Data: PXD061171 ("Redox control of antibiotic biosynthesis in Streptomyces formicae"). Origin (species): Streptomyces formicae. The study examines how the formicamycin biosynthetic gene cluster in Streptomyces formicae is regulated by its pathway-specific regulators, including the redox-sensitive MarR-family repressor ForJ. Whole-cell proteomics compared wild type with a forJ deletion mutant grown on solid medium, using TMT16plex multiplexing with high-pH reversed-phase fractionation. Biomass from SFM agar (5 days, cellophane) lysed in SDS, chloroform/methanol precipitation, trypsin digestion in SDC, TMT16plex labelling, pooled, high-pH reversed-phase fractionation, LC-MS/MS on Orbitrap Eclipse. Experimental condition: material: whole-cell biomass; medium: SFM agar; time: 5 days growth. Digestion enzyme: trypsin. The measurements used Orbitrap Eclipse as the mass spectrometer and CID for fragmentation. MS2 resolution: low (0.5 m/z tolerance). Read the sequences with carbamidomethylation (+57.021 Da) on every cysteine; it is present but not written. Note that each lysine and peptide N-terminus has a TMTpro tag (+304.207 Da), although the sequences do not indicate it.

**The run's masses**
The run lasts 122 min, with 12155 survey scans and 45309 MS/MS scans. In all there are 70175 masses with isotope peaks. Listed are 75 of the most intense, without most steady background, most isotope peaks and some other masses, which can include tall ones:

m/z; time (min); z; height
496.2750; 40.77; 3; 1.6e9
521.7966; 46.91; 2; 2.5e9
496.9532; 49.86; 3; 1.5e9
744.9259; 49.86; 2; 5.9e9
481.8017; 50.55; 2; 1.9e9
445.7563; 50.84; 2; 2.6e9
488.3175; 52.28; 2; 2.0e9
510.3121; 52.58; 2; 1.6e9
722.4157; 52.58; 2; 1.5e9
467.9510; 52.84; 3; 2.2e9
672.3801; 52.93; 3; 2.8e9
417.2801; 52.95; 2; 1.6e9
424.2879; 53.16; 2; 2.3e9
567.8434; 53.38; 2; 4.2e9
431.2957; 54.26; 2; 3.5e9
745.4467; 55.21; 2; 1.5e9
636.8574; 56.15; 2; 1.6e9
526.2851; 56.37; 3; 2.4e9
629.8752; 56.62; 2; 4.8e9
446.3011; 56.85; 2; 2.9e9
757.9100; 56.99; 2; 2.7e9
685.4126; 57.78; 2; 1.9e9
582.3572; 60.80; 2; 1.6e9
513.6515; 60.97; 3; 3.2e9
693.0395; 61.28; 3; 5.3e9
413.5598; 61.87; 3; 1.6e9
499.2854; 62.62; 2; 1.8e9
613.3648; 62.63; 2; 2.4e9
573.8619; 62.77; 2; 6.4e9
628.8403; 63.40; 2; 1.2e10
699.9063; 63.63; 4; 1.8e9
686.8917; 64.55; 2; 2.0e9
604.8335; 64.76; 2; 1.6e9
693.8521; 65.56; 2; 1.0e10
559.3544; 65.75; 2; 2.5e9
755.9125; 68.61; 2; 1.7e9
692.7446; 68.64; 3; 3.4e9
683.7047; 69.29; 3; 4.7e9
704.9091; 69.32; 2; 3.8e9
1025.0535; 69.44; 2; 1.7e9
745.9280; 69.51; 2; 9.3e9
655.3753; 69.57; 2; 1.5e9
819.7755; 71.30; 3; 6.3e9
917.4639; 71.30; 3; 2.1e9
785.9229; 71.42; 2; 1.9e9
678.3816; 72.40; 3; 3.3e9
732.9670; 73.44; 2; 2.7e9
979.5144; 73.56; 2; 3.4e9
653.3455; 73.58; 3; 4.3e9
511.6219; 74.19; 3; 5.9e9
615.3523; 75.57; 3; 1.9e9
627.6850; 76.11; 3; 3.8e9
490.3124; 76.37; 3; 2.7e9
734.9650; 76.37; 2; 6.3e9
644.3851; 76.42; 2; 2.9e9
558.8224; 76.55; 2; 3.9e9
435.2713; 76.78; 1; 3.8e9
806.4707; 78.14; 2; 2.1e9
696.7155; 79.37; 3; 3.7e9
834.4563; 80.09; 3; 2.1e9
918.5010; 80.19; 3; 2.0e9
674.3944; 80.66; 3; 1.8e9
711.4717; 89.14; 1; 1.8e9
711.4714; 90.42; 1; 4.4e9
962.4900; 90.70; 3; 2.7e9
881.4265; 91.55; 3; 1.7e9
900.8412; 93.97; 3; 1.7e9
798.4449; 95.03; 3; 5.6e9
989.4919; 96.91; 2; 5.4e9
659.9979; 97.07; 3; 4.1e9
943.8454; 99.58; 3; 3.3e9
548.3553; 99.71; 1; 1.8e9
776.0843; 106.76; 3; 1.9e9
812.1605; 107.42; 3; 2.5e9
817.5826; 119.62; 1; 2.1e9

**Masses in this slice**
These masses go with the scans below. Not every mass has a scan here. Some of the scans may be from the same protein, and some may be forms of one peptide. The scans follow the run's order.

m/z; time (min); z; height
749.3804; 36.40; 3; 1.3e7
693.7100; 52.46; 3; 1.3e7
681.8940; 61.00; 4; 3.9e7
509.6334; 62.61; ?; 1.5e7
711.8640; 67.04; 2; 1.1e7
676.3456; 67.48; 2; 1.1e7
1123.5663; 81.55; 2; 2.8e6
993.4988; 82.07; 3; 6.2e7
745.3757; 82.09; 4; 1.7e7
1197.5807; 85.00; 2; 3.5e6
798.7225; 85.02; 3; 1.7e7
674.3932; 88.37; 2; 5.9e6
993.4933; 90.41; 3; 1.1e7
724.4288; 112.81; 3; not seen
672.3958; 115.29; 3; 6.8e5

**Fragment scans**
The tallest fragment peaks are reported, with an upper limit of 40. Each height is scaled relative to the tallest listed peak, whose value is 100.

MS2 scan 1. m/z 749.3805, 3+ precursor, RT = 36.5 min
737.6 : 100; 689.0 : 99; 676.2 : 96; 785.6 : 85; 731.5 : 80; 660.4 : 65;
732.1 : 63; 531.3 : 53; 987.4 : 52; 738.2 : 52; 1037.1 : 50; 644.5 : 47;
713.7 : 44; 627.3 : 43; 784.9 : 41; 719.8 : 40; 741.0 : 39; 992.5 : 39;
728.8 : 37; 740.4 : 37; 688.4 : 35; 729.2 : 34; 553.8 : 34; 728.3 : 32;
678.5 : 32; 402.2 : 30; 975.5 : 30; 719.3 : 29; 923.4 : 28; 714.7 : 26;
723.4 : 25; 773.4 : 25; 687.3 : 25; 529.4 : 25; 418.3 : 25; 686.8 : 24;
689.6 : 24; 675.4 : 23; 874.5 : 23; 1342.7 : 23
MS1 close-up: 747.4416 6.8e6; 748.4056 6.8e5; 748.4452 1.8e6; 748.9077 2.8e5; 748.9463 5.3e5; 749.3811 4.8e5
Peaks accounted for:
y4	402.2
y5 +E	531.3
y6 +E	660.4
y7 +L	773.4
y8 +T	874.5
y9 +T	975.5
b5	688.4
b11(2+)	686.8
b12(2+) +T	737.6
b15(2+) +LEE	923.4
b17(2+) +GA	987.4
b9-H2O(2+)	553.8
b13-H2O(2+)	784.9
Top candidate: GPDGGSFTTFTTLEEGAVR 0.90
Source protein: Secreted protein (KY5_7565, A0A291QM91)

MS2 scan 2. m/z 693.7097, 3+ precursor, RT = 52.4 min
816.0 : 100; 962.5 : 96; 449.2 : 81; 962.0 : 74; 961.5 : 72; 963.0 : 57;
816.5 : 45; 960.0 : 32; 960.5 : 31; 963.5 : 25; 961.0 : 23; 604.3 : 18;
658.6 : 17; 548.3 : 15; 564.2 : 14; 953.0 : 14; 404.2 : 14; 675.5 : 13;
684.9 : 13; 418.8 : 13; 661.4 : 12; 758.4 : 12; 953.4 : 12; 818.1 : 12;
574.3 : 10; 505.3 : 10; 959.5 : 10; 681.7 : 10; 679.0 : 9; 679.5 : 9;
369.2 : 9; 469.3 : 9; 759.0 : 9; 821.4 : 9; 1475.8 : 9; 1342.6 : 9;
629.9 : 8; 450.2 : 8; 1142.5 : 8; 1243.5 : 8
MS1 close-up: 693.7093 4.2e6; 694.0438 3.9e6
Peaks accounted for:
y3 +CNR	449.2
y4 +N(deam)	564.2
y7 +GSL	821.4
y10 +GTY	1142.5
y11 +T	1243.5
y12 +V	1342.6
b1(2+) +K	369.2
b2(2+) +V	418.8
b3(2+) +T	469.3
b5(2+) +GT	548.3
b6(2+) +Y	629.9
b7(2+) +G	658.6
b9(2+) +SL	758.4
b10(2+) +N(deam)	816.0
b12(2+) +CN	953.0
y3 iso1	450.2
Top candidate: KVTGTYGSLN(deam)CNR 0.95
Source protein: Secreted protein (KY5_7565, A0A291QM91)

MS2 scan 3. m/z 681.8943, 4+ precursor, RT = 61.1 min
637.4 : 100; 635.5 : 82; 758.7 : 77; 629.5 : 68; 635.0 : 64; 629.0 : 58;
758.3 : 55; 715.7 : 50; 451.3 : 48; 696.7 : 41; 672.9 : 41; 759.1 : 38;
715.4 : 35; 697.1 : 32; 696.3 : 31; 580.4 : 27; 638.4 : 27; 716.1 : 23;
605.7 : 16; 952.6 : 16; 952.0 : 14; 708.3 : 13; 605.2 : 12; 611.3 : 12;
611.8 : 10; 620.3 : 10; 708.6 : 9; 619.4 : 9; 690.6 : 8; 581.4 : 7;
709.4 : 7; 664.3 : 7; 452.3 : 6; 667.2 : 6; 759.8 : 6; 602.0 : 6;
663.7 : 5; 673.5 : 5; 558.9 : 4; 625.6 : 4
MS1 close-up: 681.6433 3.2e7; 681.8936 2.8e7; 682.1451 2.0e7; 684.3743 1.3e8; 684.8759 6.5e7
Peaks accounted for:
y1 +K	451.3
y4 +ISG	708.3
b8(2+)	629.5
b9(2+) +S	672.9
b12(3+) +DVD	558.9
b14(2+) +ET	952.6
b14(3+)	635.5
b18(3+)	759.1
b3-H2O	637.4
y1 iso1	452.3
b3-H2O iso1	638.4
Top candidate: PRPSRLVFSDVDETLISGK 0.60
Source protein: HAD-IB family hydrolase (J4032_10120, A0ABY3WGY9), if the peptide is right

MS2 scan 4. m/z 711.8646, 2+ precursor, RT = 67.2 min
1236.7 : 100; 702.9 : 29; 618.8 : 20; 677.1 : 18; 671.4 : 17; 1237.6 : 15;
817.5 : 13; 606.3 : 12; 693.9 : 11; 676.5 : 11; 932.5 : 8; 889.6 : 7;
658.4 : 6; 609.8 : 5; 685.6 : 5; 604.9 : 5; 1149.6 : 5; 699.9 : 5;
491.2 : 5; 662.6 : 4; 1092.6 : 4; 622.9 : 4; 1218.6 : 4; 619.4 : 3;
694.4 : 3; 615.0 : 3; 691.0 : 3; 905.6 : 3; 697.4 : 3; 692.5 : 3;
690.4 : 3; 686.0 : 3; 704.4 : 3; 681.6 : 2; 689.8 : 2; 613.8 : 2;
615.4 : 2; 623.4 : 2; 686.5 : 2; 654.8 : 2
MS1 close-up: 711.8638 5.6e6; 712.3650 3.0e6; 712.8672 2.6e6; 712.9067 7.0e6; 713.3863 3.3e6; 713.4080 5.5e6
Peaks accounted for:
y5	491.2
y6 +D	606.3
b4	704.4
b5 +L	817.5
b6 +D	932.5
b7 +C	1092.6
b8 +G	1149.6
b9 +S	1236.7
b9-H2O	1218.6
a4	676.5
parent-H2O(2+)	702.9
b9 iso1	1237.6
Top candidate: AQSLLDCGSPA 0.99
Source protein: Secreted protein (KY5_7565, A0A291QM91)

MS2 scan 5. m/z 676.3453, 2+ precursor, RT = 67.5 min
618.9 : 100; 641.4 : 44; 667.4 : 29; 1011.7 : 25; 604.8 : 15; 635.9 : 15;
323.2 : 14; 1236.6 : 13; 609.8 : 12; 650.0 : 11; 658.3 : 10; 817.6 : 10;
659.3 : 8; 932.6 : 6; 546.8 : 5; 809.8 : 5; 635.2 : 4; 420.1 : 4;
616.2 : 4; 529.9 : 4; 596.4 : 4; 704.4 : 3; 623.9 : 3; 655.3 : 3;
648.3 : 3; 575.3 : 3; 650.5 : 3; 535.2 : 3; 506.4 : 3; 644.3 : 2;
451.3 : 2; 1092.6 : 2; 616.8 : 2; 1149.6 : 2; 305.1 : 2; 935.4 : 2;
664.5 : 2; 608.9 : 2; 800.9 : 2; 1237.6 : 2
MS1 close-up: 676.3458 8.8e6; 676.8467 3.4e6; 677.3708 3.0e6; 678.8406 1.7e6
Against scan 4, this peptide measures about 71.04 Da lighter. Shared peaks include that scan's b4, b5, b6, b7, b8 and b9. Moved by the same mass: scan 4's y5 to 420.1 (y4 here), y6 to 535.2 (y5 here).
Peaks accounted for:
y4	420.1
y5 +D	535.2
y6 +L	648.3
b4	704.4
b5 +L	817.6
b6 +D	932.6
b7 +C	1092.6
b8 +G	1149.6
b9 +S	1236.6
parent-H2O(2+)	667.4
b9 iso1	1237.6
Top candidate: AQSLLDCGSP 0.99
Source protein: Secreted protein (KY5_7565, A0A291QM91)

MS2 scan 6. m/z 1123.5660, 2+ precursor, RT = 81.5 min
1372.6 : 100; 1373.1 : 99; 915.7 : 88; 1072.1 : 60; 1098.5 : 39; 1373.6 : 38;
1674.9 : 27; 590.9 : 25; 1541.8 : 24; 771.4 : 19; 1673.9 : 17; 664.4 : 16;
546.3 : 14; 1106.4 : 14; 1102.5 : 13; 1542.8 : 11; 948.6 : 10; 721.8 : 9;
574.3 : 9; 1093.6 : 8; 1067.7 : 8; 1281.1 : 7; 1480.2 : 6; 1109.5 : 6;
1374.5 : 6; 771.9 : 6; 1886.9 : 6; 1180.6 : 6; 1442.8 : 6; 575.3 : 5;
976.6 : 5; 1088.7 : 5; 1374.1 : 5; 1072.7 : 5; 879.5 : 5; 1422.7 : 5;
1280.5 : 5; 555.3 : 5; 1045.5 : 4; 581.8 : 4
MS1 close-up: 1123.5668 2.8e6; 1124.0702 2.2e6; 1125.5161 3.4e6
Peaks accounted for:
b3 +GPD	574.3
b11	1372.6
y14-NH3	1541.8
b9-H2O	1106.4
a3	546.3
y14-NH3 iso1	1542.8
Top candidate: GPDGGSFTTFTTLEEGAVR 0.60
Source protein: Secreted protein (KY5_7565, A0A291QM91), if the peptide is right

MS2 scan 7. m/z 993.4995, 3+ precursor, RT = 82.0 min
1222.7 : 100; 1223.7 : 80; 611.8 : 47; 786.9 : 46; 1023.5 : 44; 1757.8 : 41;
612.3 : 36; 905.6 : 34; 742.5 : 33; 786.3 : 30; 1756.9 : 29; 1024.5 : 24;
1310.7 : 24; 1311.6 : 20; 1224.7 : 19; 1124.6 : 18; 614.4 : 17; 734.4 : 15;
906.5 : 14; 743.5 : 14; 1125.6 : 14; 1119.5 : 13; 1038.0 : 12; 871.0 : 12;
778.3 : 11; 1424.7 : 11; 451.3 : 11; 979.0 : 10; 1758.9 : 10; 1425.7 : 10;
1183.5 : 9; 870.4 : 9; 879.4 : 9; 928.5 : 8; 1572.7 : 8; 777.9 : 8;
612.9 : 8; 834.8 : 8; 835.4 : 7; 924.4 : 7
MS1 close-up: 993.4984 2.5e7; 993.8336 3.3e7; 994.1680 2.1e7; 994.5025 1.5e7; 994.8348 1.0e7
Peaks accounted for:
y1 +K	451.3
y2 +Y	614.4
y4 +GA	742.5
y5 +Y	905.6
y7 +GY	1125.6
y8 +P	1222.7
y8(2+)	611.8
y11(2+) +FGQ	778.3
y12(2+) +N	834.8
b6	924.4
b7 +V	1023.5
b8 +T	1124.6
b9 +W	1310.7
b10 +N	1424.7
b11(2+) +F	786.3
b13 +GQ	1756.9
b13(2+)	879.4
b17(2+)	1119.5
b19(2+) +GA	1183.5
b13-H2O(2+) or b13-NH3(2+)	870.4
y4 iso1	743.5
b7 iso1	1024.5
y8 iso1	1223.7
b9 iso1	1311.6
b10 iso1	1425.7
Top candidate: STESNTVTWNFGQPGYYGAYK 0.99
Source protein: Secreted protein (KY5_7565, A0A291QM91)

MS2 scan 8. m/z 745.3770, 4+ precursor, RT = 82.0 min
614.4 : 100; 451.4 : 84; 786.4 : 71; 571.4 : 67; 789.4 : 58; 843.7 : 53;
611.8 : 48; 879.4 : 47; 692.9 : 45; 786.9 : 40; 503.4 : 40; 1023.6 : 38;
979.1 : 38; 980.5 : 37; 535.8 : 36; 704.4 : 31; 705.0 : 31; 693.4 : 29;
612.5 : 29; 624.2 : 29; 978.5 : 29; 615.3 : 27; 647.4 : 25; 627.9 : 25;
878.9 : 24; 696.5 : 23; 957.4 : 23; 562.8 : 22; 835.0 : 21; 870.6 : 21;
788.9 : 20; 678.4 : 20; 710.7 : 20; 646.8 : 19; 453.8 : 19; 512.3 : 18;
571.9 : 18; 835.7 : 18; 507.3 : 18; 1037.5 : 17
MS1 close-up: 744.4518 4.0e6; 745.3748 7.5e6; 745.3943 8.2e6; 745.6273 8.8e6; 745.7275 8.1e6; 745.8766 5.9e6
Same neutral mass as scan 7, at another charge and at about the same time. The peaks in common include scan 7's b7, b11(2+), y1, y2, y8(2+) and y12(2+).
Peaks accounted for:
y1 +K	451.4
y2 +Y	614.4
y8(2+)	611.8
y10(2+) +GQ	704.4
y12(2+) +NF	835.0
y14(2+) +TW	978.5
b7	1023.6
b11(2+)	786.4
b13(2+) +GQ	878.9
b16(2+) +PGY	1037.5
y2 iso1	615.3
Top candidate: STESNTVTWNFGQPGYYGAYK 0.90
Source protein: Secreted protein (KY5_7565, A0A291QM91)

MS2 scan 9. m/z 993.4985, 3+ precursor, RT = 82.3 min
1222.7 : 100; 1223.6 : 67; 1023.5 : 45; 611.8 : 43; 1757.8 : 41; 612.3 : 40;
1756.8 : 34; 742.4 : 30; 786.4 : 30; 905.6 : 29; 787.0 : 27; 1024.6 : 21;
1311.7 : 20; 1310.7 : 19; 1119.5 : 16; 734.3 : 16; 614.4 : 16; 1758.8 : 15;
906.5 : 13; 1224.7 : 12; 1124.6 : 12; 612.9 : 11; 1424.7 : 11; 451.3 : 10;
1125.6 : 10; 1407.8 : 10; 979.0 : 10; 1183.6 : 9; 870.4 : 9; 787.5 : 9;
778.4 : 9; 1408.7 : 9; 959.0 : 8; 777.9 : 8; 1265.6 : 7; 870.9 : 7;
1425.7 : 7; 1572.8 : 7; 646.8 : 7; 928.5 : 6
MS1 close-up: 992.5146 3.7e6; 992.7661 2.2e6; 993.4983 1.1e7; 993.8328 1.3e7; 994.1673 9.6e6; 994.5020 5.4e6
The same precursor as scan 7 and at about the same time. Recurring here: scan 7's y1, y2, y4, y5, y7, y8, y8(2+) and y11(2+).
Peaks accounted for:
y1 +K	451.3
y2 +Y	614.4
y4 +GA	742.4
y5 +Y	905.6
y7 +GY	1125.6
y8 +P	1222.7
y8(2+)	611.8
y10 +GQ	1407.8
y11(2+) +F	778.4
b7	1023.5
b8 +T	1124.6
b9 +W	1310.7
b10 +N	1424.7
b11(2+) +F	786.4
b13 +GQ	1756.8
b17(2+)	1119.5
b13-H2O(2+) or b13-NH3(2+)	870.4
b7 iso1	1024.6
y8 iso1	1223.6
b9 iso1	1311.7
y10 iso1	1408.7
b10 iso1	1425.7
b13 iso1	1757.8
Top candidate: STESNTVTWNFGQPGYYGAYK 0.99
Source protein: Secreted protein (KY5_7565, A0A291QM91)

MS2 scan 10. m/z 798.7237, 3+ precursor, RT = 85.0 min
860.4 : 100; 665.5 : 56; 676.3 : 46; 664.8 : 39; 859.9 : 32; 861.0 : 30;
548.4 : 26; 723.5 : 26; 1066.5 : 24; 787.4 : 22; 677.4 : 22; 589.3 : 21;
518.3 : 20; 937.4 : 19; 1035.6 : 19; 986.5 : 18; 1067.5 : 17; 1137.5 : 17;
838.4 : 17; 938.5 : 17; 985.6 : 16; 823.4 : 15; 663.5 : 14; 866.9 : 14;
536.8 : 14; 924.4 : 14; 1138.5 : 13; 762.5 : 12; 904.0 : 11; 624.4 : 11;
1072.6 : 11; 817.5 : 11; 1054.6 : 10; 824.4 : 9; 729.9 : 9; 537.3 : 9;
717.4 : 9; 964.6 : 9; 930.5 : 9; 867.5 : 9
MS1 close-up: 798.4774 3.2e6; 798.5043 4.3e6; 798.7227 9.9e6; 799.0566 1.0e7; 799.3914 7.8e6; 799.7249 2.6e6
Peaks accounted for:
y4	518.3
y5 +A	589.3
y6 +S	676.3
y7 +F	823.4
y8 +N	937.4
y9 +E	1066.5
y10 +A	1137.5
b4	723.5
b5 +D	838.4
b6 +F	985.6
b7 +S	1072.6
b10(2+) +GQA	664.8
b13(2+) +ENF	860.4
b3 or y11-H2O(2+)	624.4
y6 iso1	677.4
y7 iso1	824.4
y9 iso1	1067.5
y10 iso1	1138.5
Top candidate: TFAVDFSGQAENFSADDLR 0.99
Source protein: asparagine synthase (glutamine-hydrolyzing) (KY5_0589c, A0A291Q285)

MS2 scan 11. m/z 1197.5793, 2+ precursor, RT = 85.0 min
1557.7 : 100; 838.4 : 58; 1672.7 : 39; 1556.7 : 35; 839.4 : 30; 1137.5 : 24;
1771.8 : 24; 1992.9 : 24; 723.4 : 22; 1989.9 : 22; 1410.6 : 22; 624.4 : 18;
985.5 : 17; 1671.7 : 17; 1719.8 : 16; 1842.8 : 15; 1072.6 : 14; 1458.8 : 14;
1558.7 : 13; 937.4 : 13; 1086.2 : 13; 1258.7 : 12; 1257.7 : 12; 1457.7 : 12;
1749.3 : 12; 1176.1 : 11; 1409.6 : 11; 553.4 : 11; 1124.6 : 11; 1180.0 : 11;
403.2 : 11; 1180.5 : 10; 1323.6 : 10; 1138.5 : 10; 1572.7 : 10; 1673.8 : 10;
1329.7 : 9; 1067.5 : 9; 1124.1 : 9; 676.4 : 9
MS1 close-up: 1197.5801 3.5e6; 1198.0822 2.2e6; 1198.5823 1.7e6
Same neutral mass as scan 10, in a different charge state and at about the same time. The peaks in common include scan 10's b4, b5, b6, b7, y6, y8 and y10.
Peaks accounted for:
y3 +DLR	403.2
y6 +SAD	676.4
y8 +NF	937.4
y10 +AE	1137.5
y13 +SGQ	1409.6
y14 +F	1556.7
y15 +D	1671.7
b2 +TF	553.4
b3 +A	624.4
b4 +V	723.4
b5 +D	838.4
b6 +F	985.5
b7 +S	1072.6
b9 +GQ	1257.7
b11 +AE	1457.7
b5 iso1	839.4
y10 iso1	1138.5
Top candidate: TFAVDFSGQAENFSADDLR 0.99
Source protein: asparagine synthase (glutamine-hydrolyzing) (KY5_0589c, A0A291Q285)

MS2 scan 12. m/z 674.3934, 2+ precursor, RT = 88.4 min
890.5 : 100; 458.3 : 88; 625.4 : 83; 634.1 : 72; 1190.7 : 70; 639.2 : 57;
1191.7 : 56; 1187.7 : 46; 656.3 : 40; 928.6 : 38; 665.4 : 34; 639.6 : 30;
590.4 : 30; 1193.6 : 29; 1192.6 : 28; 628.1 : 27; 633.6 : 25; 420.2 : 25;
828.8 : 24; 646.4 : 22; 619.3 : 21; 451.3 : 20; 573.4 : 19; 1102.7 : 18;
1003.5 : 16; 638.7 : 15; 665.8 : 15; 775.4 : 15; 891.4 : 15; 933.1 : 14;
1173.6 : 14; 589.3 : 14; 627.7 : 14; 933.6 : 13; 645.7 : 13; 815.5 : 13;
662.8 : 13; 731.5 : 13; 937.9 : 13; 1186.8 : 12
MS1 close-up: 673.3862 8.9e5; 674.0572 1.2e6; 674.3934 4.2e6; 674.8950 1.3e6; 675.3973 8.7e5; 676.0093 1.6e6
Peaks accounted for:
y4	458.3
y5 +D	573.4
y7 +LE	815.5
y8 +L	928.6
b1 +D	420.2
b3 +LL	646.4
b4 +E	775.4
b5 +D	890.5
b6 +I	1003.5
b7 +V	1102.7
b8 +A	1173.6
parent-H2O(2+)	665.4
b5 iso1	891.4
Top candidate: DLLEDIVAR 0.99
Source protein: asparagine synthase (glutamine-hydrolyzing) (KY5_0589c, A0A291Q285)

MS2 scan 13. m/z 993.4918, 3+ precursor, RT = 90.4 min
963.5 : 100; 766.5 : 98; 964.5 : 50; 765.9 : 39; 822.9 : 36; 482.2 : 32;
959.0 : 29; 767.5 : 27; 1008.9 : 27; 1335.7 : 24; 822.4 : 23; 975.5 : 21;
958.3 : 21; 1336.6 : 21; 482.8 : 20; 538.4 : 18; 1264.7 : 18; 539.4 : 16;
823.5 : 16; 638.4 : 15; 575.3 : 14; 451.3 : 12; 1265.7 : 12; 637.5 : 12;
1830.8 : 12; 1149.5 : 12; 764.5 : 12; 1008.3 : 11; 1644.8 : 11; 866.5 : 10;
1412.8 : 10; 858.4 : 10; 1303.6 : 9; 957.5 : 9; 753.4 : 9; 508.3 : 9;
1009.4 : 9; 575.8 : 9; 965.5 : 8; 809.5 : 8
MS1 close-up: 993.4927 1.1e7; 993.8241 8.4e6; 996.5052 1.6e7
Peaks accounted for:
y1 +K	451.3
y2 +G	508.3
y3 +E	637.5
y5 +GD	809.5
y6 +G	866.5
y7 +P	963.5
y7(2+)	482.2
y8(2+) +W	575.3
y9 +D	1264.7
y10 +A	1335.7
b4	753.4
b10	1303.6
b12(2+) +NL	765.9
b13(2+) +I	822.9
b14(2+) +A	858.4
b16(2+) +DW	1008.9
y8 or y20(2+)	1149.5
y7 iso1	964.5
y9 iso1	1265.7
y10 iso1	1336.6
Top candidate: EFTAGGDTGYNLIADWPGGDEGK 0.99
Source protein: Aminopeptidase Y (Arg, Lys, Leu preference) (KY5_4733c, A0A291QDH2)

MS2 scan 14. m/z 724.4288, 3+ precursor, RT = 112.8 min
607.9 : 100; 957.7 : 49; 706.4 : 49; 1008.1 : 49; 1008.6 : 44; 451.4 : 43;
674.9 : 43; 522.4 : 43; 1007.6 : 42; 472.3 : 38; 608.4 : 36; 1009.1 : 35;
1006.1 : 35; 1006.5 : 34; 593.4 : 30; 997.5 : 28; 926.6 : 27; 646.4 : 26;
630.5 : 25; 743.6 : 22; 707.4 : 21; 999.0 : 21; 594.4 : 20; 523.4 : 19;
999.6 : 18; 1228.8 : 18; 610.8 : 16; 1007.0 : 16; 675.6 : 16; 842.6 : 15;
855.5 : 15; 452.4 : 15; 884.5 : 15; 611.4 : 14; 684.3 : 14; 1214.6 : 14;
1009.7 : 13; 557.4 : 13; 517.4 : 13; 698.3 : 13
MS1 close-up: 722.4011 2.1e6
Peaks accounted for:
y8(2+)	472.3
y11 +GVD	1214.6
y11(2+)	607.9
y16(2+)	884.5
b3 +VLL	630.5
b4 +L	743.6
b5 +V	842.6
b6 +D	957.7
b8(2+) +GV	557.4
b9 +D	1228.8
b16(2+)	999.0
y6-NH3	684.3
b2 or y4	517.4
Top candidate: VLLLVDGVDELLAGERR 0.99
Source protein: NACHT domain-containing protein (KY5_5714c, A0A291QGJ9)

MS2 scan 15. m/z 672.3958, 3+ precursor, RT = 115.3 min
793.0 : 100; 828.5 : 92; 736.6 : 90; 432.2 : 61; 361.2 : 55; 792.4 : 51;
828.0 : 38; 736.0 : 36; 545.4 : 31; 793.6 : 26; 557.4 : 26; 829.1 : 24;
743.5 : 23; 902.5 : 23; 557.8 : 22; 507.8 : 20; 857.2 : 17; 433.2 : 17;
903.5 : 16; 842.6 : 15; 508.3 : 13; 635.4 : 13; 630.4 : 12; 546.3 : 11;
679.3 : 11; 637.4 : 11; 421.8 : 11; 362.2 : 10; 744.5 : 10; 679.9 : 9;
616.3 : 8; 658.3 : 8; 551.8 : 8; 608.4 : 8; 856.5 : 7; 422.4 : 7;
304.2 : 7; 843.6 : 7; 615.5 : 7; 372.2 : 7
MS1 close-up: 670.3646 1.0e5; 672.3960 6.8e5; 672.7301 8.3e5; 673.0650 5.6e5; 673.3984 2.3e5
Against scan 14, this peptide measures about 156.10 Da lighter. Recurring here: scan 14's b3, b4, b5 and b8(2+).
Peaks accounted for:
y2 +ER	304.2
y3 +G	361.2
y4 +A	432.2
y5 +L	545.4
y6 +L	658.3
y8 +DE	902.5
b3 +VLL	630.4
b4 +L	743.5
b4(2+)	372.2
b5 +V	842.6
b8(2+) +DGV	557.4
b10(2+) +DE	679.3
b11(2+) +L	736.0
b12(2+) +L	792.4
b13(2+) +A	828.0
b14(2+) +G	856.5
y3 iso1	362.2
y4 iso1	433.2
y5 iso1	546.3
b4 iso1	744.5
b5 iso1	843.6
y8 iso1	903.5
Top candidate: VLLLVDGVDELLAGER 0.99
Source protein: NACHT domain-containing protein (KY5_5714c, A0A291QGJ9)

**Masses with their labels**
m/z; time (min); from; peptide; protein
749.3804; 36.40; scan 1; GPDGGSFTTFTTLEEGAVR; Secreted protein (A0A291QM91)
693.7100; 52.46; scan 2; KVTGTYGSLN(deam)CNR; Secreted protein (A0A291QM91)
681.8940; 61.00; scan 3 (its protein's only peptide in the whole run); PRPSRLVFSDVDETLISGK (uncertain); HAD-IB family hydrolase (A0ABY3WGY9), if the peptide is right (rests on one peptide)
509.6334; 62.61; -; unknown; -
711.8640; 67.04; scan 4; AQSLLDCGSPA; Secreted protein (A0A291QM91)
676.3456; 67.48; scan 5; AQSLLDCGSP; Secreted protein (A0A291QM91)
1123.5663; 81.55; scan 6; GPDGGSFTTFTTLEEGAVR (uncertain); Secreted protein (A0A291QM91), if the peptide is right
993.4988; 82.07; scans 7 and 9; STESNTVTWNFGQPGYYGAYK; Secreted protein (A0A291QM91)
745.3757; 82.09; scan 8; STESNTVTWNFGQPGYYGAYK; Secreted protein (A0A291QM91)
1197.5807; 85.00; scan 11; TFAVDFSGQAENFSADDLR; asparagine synthase (glutamine-hydrolyzing) (A0A291Q285)
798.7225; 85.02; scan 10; TFAVDFSGQAENFSADDLR; asparagine synthase (glutamine-hydrolyzing) (A0A291Q285)
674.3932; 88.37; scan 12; DLLEDIVAR; asparagine synthase (glutamine-hydrolyzing) (A0A291Q285)
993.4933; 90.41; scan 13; EFTAGGDTGYNLIADWPGGDEGK; Aminopeptidase Y (Arg, Lys, Leu preference) (A0A291QDH2)
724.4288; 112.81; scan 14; VLLLVDGVDELLAGERR; NACHT domain-containing protein (A0A291QGJ9)
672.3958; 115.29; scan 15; VLLLVDGVDELLAGER; NACHT domain-containing protein (A0A291QGJ9)

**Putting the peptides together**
- Scans 1, 2, 4, 5, 7, 8 and 9: 5 peptides of Secreted protein (KY5_7565, A0A291QM91). These scans cover residues 137-157, 161-173, 188-206 and 220-230 of its 425 residues. Scan 6 may belong here too.
- Scans 10, 11 and 12: 2 peptides of asparagine synthase (glutamine-hydrolyzing) (KY5_0589c, A0A291Q285). These scans cover residues 243-251 and 286-304 of its 612 residues.
- Scans 14 and 15: 2 peptides of NACHT domain-containing protein (KY5_5714c, A0A291QGJ9). These scans cover residues 370-386 of its 1015 residues.